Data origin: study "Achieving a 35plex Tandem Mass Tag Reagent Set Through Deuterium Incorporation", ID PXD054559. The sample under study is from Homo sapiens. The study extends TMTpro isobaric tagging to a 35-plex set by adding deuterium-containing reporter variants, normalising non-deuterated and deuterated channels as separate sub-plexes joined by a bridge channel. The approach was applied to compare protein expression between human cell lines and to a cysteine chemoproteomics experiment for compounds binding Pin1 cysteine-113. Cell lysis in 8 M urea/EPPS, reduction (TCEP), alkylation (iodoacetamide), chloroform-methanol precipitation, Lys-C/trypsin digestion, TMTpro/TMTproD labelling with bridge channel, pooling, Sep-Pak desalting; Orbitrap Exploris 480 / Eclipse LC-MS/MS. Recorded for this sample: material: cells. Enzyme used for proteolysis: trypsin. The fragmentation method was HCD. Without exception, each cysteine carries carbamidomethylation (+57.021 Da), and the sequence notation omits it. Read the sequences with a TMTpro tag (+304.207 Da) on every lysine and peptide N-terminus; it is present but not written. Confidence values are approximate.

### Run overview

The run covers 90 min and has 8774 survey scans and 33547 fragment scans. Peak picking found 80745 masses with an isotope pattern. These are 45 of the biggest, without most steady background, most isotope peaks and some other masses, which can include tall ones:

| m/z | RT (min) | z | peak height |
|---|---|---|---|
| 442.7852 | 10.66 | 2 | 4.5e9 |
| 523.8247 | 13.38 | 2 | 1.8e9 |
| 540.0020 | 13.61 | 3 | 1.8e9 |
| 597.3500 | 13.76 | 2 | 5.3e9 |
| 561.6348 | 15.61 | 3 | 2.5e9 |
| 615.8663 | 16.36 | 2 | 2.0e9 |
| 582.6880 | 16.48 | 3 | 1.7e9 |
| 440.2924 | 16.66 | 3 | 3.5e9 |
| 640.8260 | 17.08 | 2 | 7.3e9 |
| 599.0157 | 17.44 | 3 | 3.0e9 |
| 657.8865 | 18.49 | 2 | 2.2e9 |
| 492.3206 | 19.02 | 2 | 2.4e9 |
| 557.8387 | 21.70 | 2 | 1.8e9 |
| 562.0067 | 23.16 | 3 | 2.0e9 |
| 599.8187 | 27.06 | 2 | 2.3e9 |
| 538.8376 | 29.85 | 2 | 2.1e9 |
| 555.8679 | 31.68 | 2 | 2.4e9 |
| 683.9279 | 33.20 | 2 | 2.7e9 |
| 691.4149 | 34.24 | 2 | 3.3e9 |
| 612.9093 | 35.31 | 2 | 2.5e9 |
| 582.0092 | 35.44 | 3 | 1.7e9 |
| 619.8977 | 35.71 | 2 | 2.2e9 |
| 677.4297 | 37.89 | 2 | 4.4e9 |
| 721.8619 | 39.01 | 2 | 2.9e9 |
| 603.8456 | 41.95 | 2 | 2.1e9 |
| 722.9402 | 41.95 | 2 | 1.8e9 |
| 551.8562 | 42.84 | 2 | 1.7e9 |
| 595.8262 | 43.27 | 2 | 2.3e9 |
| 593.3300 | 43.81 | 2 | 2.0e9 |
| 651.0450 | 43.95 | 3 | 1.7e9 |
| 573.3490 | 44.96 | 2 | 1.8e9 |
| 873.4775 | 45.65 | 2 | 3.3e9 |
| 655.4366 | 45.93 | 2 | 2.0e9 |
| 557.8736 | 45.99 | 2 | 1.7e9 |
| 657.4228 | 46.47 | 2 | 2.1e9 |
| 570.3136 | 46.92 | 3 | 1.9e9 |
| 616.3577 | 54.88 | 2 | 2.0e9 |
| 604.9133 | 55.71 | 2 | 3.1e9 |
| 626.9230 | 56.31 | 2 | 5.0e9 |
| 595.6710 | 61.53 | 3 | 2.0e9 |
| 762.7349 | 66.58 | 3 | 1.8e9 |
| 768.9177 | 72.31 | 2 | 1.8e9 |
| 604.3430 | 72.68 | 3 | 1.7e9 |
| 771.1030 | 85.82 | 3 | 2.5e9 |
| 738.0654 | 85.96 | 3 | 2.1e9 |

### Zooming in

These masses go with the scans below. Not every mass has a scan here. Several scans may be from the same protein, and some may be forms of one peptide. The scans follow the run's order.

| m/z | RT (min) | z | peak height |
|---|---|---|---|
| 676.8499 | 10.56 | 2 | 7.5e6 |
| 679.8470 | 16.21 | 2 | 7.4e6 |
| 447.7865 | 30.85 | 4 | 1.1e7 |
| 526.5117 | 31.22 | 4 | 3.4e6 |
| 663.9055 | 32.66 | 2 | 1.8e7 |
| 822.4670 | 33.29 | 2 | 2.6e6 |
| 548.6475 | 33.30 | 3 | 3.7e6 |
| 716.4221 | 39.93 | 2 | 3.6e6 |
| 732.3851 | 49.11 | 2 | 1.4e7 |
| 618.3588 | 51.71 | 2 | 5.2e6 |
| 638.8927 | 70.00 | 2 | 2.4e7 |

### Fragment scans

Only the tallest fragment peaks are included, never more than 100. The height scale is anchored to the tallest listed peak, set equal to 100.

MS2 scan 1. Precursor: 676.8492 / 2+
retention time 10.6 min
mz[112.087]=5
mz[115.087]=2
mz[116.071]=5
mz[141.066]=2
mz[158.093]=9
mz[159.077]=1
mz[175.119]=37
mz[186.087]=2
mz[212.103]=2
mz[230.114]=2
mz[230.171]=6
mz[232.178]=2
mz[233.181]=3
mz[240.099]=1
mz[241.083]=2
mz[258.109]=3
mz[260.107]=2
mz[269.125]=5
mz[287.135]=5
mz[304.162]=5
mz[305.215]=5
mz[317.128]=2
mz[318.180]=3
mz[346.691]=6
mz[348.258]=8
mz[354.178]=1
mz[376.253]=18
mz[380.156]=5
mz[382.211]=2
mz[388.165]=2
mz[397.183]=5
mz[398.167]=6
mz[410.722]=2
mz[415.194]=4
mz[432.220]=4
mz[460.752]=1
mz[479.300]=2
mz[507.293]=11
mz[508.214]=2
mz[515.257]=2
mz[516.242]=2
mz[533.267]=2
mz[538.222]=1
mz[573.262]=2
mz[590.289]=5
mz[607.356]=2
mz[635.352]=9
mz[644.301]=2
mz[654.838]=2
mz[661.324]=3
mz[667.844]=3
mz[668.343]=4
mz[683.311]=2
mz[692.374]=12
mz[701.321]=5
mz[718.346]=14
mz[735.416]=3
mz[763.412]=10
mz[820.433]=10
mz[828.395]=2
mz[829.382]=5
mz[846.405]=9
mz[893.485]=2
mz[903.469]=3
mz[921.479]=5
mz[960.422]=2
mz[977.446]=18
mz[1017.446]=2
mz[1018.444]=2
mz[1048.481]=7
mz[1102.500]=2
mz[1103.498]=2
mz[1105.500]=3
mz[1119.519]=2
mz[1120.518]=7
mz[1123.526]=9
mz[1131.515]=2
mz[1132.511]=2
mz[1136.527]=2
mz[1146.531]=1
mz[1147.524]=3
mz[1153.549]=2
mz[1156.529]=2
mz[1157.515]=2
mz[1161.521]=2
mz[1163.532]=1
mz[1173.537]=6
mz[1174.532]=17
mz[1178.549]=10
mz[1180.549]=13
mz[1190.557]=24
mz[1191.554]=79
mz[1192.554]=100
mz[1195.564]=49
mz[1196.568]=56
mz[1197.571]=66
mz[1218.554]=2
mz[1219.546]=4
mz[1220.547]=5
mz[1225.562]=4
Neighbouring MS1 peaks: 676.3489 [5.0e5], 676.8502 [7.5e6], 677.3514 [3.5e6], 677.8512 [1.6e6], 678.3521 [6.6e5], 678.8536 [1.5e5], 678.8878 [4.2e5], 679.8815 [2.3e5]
Peak assignments:
- immonium R-NH3, 112.087
- y1-NH3, 158.093
- y1, 175.119
- internal GAG, 186.087
- internal AGT-H2O, 212.103
- internal AGT, 230.114
- y2-NH3, 287.135
- y2, 304.162
- intact tag, 305.215
- internal MQG, 317.128
- a1, 348.258
- b1, 376.253
- internal MQGA, 388.165
- y3-NH3, 415.194
- y3, 432.220
- a2, 479.300
- b2, 507.293
- y4-H2O, 515.257
- y4-NH3, 516.242
- y4, 533.267
- y5-NH3, 573.262
- y5, 590.289
- a3, 607.356
- b3, 635.352
- y6-NH3, 644.301
- y6, 661.324
- prec-H2O^2+, 667.844
- prec-NH3^2+, 668.343
- b4, 692.374
- y7-NH3, 701.321
- y7, 718.346
- a5, 735.416
- b5, 763.412
- b6, 820.433
- y8-H2O, 828.395
- y8-NH3, 829.382
- y8, 846.405
- a7, 893.485
- b7-H2O, 903.469
- b7, 921.479
- y9-NH3, 960.422
- y9, 977.446
Shortlist:
#1 AMQGAGTQER - 99%
Protein: Annexin A7 (ANXA7, P20073)

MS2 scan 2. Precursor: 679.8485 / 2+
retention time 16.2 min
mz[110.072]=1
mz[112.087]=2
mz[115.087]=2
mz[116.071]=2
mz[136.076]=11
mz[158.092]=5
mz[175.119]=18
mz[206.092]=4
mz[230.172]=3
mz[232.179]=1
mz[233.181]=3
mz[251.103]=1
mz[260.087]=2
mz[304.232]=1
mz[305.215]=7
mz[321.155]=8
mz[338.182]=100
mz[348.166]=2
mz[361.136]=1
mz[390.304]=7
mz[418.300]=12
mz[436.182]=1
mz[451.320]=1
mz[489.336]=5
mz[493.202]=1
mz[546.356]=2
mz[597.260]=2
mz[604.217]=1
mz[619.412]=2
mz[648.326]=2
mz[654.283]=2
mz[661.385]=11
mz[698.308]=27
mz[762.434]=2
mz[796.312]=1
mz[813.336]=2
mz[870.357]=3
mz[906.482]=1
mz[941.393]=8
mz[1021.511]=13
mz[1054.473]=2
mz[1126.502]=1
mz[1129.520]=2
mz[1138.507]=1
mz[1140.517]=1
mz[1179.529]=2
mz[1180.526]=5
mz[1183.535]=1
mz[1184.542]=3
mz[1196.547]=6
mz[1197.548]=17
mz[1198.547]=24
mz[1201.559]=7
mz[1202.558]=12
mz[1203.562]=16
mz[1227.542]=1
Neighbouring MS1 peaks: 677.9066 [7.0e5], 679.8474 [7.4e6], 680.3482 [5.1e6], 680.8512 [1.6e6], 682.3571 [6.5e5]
Peak assignments:
- immonium R-NH3, 112.087
- immonium Y, 136.076
- y1-NH3, 158.092
- y1, 175.119
- internal SGD, 260.087
- intact tag, 305.215
- y2-NH3, 321.155
- y2, 338.182
- internal GDTS, 361.136
- a1, 390.304
- b1, 418.300
- y3-NH3, 436.182
- b2, 489.336
- y4-NH3, 493.202
- b3, 546.356
- y5, 597.260
- b4, 661.385
- y6, 698.308
- b5, 762.434
- y7-NH3, 796.312
- y7, 813.336
- y8, 870.357
- b7, 906.482
- y9, 941.393
- b8, 1021.511
Shortlist:
#1 IAGDTSGDYR - 99%
Protein: Annexin A7 (ANXA7, P20073)

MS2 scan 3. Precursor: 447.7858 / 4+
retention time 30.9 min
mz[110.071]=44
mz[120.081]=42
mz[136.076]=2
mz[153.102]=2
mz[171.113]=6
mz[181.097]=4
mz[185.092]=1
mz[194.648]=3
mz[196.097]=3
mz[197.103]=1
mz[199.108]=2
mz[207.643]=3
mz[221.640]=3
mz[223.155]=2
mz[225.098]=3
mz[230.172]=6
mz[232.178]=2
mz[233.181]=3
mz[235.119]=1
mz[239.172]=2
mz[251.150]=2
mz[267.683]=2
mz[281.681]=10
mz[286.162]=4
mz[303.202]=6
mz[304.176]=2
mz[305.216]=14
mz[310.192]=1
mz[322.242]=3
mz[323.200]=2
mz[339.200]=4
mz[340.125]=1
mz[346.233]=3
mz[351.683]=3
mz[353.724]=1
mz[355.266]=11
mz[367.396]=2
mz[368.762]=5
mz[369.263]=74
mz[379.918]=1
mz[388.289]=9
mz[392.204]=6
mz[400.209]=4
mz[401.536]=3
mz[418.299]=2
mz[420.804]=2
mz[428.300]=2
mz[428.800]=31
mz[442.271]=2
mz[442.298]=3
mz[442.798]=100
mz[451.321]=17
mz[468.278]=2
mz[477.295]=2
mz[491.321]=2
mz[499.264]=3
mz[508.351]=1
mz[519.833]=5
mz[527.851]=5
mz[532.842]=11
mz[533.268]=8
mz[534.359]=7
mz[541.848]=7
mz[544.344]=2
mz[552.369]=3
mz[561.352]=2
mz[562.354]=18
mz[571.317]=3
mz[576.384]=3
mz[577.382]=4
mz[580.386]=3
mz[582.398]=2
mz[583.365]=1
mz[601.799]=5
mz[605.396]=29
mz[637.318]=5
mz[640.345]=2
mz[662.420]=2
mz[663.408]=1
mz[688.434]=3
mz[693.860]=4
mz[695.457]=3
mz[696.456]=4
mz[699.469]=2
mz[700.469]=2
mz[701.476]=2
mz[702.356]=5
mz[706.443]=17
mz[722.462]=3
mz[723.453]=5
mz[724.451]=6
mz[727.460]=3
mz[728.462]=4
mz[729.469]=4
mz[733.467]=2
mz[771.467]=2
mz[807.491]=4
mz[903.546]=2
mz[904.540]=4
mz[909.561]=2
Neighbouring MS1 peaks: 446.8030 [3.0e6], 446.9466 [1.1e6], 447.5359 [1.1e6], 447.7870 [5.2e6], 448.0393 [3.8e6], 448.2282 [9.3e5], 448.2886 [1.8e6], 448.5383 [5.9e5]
Peak assignments: none
Shortlist: unidentified

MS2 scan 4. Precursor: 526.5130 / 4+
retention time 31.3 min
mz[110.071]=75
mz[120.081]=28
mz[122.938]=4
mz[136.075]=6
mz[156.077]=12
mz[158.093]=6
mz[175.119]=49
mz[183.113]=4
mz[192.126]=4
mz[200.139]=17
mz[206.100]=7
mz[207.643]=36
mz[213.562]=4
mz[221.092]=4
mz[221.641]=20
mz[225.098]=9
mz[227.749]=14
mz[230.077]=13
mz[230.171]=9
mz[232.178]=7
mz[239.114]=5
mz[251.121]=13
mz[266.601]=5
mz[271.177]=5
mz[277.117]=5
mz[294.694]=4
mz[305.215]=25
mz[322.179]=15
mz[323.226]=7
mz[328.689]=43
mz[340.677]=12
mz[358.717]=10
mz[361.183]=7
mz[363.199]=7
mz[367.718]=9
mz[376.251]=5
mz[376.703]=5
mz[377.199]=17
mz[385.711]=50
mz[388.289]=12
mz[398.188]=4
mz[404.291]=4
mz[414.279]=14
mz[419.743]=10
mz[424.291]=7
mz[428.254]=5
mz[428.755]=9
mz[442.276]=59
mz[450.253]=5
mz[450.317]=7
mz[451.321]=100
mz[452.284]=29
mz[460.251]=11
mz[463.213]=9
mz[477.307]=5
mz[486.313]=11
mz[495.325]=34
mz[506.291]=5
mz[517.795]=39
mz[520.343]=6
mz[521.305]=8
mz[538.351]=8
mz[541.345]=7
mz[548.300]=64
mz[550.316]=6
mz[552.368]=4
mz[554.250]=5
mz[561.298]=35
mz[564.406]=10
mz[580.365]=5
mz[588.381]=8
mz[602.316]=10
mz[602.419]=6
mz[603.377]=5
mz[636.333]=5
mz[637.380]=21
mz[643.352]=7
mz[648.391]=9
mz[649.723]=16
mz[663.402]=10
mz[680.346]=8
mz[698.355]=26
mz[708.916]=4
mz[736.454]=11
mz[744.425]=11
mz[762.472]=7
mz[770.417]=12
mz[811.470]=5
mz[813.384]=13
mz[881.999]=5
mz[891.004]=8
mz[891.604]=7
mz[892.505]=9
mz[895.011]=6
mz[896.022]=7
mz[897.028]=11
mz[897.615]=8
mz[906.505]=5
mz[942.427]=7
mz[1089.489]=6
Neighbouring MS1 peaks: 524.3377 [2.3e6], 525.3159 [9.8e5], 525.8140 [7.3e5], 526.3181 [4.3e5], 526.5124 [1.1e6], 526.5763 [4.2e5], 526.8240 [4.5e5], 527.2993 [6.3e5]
Peak assignments:
- immonium H, 110.071
- immonium F, 120.081
- y1-NH3, 158.093
- y1, 175.119
- b1^2+, 221.641
- b2^2+, 271.177
- intact tag, 305.215
- b3^2+, 328.689
- y6-H2O^2+, 340.677
- y3, 361.183
- b4-H2O^2+, 376.703
- b4-NH3^2+, 377.199
- b4^2+, 385.711
- y7-H2O^2+, 398.188
- a1, 414.279
- b1, 442.276
- y4, 460.251
- y8-NH3^2+, 463.213
- b2, 541.345
- y5, 561.298
- y6-H2O, 680.346
- y6, 698.355
- b4, 770.417
- y7, 813.384
- y8, 942.427
- y9, 1089.489
Shortlist:
#1 HVDNIMFEN[+0.9840]HTVADR - 99%
Protein: Nuclear protein localization protein 4 homolog (NPLOC4, Q8TAT6)

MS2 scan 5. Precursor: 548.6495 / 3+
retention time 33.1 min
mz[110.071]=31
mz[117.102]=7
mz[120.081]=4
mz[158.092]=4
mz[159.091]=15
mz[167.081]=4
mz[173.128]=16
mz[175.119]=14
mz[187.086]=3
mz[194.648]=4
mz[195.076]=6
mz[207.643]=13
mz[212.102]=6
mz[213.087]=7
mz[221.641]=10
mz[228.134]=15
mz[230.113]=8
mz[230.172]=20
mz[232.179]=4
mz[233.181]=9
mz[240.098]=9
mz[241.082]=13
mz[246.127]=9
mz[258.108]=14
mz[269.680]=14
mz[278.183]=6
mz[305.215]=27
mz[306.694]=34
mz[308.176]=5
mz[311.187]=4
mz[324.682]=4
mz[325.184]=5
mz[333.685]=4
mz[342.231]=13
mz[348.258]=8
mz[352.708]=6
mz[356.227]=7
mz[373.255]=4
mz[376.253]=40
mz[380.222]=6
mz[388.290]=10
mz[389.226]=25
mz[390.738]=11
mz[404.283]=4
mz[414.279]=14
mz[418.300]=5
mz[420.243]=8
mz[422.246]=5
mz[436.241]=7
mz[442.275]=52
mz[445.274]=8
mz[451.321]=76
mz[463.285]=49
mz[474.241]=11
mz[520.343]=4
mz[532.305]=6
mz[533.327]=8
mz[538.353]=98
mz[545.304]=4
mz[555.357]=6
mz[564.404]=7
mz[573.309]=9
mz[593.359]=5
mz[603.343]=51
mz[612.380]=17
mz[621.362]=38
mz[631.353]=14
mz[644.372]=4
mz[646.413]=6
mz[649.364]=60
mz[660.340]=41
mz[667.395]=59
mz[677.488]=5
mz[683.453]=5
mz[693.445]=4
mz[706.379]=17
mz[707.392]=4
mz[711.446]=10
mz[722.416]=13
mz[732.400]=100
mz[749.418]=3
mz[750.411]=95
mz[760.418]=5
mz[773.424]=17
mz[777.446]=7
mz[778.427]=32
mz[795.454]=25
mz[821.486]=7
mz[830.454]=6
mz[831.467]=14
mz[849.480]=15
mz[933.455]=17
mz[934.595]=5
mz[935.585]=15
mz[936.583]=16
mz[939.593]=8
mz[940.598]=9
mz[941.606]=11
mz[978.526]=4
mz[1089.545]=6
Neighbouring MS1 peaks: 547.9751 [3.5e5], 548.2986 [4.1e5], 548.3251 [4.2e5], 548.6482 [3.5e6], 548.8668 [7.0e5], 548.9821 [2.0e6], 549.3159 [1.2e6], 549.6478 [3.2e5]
Peak assignments:
- immonium W, 159.091
- internal VQ, 228.134
- internal QE-CO, 230.113
- internal QE-H2O, 240.098
- internal QE, 258.108
- y2^2+, 269.680
- intact tag, 305.215
- a1, 348.258
- b1, 376.253
- y4-H2O^2+, 389.226
- b2-H2O, 445.274
- y1, 451.321
- b2, 463.285
- y2-H2O, 520.343
- y2, 538.353
- b3-H2O, 631.353
- b3, 649.364
- y3, 667.395
- a4, 722.416
- b4-H2O, 732.400
- b4, 750.411
- y4-H2O, 777.446
- y4-NH3, 778.427
- y4, 795.454
- a5, 821.486
- b5-H2O, 831.467
- b5, 849.480
Shortlist:
#1 ASWTVQESK - 99%
Protein: E3 ubiquitin-protein ligase RNF213 (RNF213, Q63HN8)

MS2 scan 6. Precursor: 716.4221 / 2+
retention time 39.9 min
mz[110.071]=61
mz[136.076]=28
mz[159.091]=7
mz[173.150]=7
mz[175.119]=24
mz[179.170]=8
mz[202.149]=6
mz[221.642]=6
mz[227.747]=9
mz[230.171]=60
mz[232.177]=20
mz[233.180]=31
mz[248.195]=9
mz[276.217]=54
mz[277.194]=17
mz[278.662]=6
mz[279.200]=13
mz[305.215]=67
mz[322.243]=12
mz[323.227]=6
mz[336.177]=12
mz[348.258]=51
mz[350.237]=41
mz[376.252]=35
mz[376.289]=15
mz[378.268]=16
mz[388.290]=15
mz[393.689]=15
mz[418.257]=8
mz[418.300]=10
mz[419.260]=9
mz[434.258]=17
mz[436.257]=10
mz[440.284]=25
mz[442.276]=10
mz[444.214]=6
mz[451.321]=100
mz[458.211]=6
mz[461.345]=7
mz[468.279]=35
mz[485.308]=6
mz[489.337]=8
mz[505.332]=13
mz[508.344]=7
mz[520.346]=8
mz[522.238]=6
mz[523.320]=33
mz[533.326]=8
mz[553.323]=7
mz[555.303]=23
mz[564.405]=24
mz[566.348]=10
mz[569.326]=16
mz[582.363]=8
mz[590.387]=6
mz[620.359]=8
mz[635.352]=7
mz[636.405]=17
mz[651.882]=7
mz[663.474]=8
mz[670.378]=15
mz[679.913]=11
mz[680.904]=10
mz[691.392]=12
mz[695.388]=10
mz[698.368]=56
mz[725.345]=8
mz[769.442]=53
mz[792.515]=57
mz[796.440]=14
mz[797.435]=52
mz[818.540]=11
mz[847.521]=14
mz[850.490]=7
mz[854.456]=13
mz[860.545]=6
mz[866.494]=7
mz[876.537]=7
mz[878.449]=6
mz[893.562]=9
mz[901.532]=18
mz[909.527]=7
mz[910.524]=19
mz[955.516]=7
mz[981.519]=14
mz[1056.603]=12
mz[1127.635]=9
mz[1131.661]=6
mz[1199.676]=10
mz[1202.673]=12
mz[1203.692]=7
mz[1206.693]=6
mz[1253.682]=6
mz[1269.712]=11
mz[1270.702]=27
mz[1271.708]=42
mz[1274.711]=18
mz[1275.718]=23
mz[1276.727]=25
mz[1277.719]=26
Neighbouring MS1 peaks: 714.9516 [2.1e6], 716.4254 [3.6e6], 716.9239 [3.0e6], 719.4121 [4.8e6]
Peak assignments:
- intact tag, 305.215
- a1, 348.258
- b1, 376.252
- y1, 451.321
- b2, 523.320
- y2, 566.348
- b3, 636.405
- y3, 695.388
- y4, 796.440
- b5, 866.494
- y5, 909.527
- b6, 981.519
- y6, 1056.603
Shortlist:
#1 AFITEDK - 99%
Protein: E3 ubiquitin-protein ligase RNF213 (RNF213, Q63HN8)

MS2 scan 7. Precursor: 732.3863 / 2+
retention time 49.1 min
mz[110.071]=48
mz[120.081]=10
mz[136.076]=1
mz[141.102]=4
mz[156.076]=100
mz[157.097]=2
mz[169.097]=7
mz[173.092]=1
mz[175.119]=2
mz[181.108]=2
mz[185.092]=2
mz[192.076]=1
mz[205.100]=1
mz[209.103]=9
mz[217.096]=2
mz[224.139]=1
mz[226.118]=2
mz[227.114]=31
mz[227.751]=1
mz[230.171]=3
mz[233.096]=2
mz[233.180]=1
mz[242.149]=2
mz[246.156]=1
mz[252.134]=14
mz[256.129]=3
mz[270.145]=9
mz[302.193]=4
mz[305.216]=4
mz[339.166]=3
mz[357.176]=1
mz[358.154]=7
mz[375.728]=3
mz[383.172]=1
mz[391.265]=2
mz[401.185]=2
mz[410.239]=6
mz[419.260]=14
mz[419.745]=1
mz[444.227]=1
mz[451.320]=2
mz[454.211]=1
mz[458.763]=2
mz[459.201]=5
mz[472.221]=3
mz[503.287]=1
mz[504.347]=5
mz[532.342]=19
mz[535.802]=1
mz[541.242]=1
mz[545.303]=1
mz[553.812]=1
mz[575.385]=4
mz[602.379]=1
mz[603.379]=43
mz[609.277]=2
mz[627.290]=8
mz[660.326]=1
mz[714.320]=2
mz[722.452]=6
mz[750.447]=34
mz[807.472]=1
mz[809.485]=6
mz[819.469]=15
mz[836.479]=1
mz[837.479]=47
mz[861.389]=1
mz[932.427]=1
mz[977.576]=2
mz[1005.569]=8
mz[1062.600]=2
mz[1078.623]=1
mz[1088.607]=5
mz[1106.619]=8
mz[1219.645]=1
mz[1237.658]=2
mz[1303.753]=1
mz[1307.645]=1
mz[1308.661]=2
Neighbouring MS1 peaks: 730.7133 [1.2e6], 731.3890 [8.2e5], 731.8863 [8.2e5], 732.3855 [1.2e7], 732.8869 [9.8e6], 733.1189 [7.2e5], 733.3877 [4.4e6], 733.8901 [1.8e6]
Peak assignments:
- immonium H, 110.071
- immonium F, 120.081
- internal PA-CO, 141.102
- y1, 156.076
- internal SP-CO, 157.097
- internal PA, 169.097
- internal AT, 173.092
- internal SP, 185.092
- internal TM-CO, 205.100
- y2-H2O, 209.103
- y2, 227.114
- internal TM, 233.096
- internal PAT-H2O, 252.134
- internal SPA, 256.129
- internal PAT, 270.145
- intact tag, 305.216
- internal SPAT, 357.176
- y3, 358.154
- a1, 391.265
- internal PATM, 401.185
- b1, 419.260
- y4, 459.201
- internal PATMA, 472.221
- a2, 504.347
- b2, 532.342
- a3, 575.385
- b3, 603.379
- y6-H2O, 609.277
- y6, 627.290
- y7, 714.320
- a4, 722.452
- b4, 750.447
- a5, 809.485
- b5-H2O, 819.469
- b5, 837.479
- y8, 861.389
- y9, 932.427
- a7, 977.576
- b7, 1005.569
- a8, 1078.623
- b8-H2O, 1088.607
- b8, 1106.619
- b9-H2O, 1219.645
- b9, 1237.658
Shortlist:
#1 NLAFSPATMAH - 99%
Protein: E3 ubiquitin-protein ligase RNF213 (RNF213, Q63HN8)

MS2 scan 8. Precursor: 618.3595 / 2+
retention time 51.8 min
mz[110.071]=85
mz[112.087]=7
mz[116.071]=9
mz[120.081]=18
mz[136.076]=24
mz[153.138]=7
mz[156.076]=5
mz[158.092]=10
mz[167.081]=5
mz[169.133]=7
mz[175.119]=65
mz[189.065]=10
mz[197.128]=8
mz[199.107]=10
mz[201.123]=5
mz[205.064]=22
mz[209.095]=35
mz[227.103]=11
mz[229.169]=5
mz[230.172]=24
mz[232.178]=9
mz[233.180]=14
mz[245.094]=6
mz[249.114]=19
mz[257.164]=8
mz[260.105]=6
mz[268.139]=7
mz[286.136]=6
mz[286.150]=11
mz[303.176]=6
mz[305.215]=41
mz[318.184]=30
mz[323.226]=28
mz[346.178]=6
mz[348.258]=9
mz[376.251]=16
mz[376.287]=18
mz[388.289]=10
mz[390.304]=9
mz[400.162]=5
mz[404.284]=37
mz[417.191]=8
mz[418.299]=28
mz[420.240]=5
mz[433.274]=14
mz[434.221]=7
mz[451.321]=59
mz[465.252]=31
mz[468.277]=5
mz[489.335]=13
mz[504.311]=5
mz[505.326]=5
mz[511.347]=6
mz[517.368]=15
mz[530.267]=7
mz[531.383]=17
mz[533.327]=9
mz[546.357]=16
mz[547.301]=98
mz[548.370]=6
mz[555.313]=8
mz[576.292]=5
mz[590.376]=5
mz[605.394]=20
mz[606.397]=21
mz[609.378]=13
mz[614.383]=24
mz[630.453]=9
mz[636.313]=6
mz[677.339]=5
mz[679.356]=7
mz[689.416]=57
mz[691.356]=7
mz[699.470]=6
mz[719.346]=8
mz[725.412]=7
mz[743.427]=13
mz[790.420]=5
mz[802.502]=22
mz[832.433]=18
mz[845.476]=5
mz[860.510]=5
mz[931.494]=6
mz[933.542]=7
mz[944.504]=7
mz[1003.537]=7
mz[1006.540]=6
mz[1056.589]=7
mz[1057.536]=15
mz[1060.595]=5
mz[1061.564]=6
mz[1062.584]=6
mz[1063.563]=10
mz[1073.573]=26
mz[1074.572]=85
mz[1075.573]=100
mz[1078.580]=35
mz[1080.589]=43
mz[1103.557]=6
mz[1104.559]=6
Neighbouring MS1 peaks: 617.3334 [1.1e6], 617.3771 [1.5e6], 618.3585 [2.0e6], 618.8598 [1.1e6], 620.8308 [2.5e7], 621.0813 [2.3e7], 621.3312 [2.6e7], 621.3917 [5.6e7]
Peak assignments:
- immonium R-NH3, 112.087
- y1-NH3, 158.092
- y1, 175.119
- y2-NH3, 286.150
- y2, 303.176
- intact tag, 305.215
- a1, 376.287
- b1, 404.284
- y3-NH3, 417.191
- y3, 434.221
- b2, 517.368
- y4, 547.301
- b4, 689.416
- y6, 719.346
- b5, 802.502
- y7, 832.433
- b6, 933.542
Shortlist:
#1 VIGDLMQR - 99%
Protein: FHF complex subunit HOOK-interacting protein 2B (FHIP2B, Q86V87)

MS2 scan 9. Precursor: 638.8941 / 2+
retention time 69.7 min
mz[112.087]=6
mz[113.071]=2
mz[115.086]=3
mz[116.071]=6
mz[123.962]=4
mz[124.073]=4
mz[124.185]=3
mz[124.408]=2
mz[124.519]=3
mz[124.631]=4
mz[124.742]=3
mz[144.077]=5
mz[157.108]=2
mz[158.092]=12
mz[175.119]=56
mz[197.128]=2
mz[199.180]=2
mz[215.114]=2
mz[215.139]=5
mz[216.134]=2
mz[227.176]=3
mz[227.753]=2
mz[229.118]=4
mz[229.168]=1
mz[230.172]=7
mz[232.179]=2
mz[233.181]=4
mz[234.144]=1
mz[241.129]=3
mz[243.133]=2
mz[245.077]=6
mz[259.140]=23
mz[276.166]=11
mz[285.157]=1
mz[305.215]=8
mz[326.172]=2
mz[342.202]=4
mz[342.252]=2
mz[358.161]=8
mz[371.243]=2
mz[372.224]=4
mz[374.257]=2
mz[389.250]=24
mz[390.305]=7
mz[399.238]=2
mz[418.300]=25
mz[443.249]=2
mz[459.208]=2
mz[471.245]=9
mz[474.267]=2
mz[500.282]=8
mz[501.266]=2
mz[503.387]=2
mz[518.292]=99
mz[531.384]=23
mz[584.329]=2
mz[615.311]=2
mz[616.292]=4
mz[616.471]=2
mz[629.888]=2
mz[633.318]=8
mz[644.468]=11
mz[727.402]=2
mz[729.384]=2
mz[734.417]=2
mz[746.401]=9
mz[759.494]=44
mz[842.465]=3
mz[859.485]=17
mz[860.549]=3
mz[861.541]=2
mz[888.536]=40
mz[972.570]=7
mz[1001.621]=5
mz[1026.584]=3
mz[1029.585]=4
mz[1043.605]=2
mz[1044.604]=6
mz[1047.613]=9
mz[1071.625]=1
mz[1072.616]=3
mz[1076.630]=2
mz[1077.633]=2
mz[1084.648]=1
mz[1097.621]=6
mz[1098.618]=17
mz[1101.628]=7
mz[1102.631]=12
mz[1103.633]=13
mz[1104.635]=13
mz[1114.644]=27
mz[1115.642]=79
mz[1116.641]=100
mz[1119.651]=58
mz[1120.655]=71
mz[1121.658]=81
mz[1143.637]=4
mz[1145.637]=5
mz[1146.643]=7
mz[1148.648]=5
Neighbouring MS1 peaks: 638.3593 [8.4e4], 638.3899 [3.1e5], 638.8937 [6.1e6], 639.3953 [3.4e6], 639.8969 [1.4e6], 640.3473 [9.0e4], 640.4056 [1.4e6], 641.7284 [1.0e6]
Peak assignments:
- immonium R-NH3, 112.087
- y1-H2O, 157.108
- y1-NH3, 158.092
- y1, 175.119
- y2-NH3, 259.140
- y2, 276.166
- intact tag, 305.215
- internal LLD, 342.202
- internal LDE, 358.161
- y3-H2O, 371.243
- y3-NH3, 372.224
- y3, 389.250
- a1, 390.305
- b1, 418.300
- internal DEIT, 459.208
- internal LLDE, 471.245
- y4-H2O, 500.282
- y4-NH3, 501.266
- a2, 503.387
- y4, 518.292
- b2, 531.384
- y5-H2O, 615.311
- y5-NH3, 616.292
- a3, 616.471
- prec-H2O^2+, 629.888
- y5, 633.318
- b3, 644.468
- y6-NH3, 729.384
- y6, 746.401
- b4, 759.494
- y7-NH3, 842.465
- y7, 859.485
- b5, 888.536
- b6, 1001.621
- b7-H2O, 1084.648
Shortlist:
#1 LLLDEITR - 99%
Protein: E3 ubiquitin-protein ligase RNF213 (RNF213, Q63HN8)

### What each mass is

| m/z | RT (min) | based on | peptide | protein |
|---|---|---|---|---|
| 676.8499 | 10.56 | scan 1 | AMQGAGTQER | ANXA7 |
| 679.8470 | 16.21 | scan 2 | IAGDTSGDYR | ANXA7 |
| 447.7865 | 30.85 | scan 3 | unknown | - |
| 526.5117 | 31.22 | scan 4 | HVDNIMFEN[+0.9840]HTVADR | NPLOC4 |
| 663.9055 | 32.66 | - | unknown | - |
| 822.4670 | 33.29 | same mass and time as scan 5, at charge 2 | ASWTVQESK | RNF213 |
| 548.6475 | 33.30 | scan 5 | ASWTVQESK | RNF213 |
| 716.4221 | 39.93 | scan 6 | AFITEDK | RNF213 |
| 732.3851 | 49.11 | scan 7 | NLAFSPATMAH | RNF213 |
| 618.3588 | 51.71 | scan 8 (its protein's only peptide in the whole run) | VIGDLMQR | FHIP2B (rests on one peptide) |
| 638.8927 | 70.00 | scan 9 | LLLDEITR | RNF213 |

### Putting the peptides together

- Scans 1 and 2: 2 peptides of Annexin A7 (ANXA7, P20073). These scans cover residues 269-278 and 470-479 of its 488 residues.
- Scans 5, 6, 7 and 9: 4 peptides of E3 ubiquitin-protein ligase RNF213 (RNF213, Q63HN8). These scans cover residues 81-89, 2720-2727, 4161-4167 and 4467-4477 of its 5207 residues.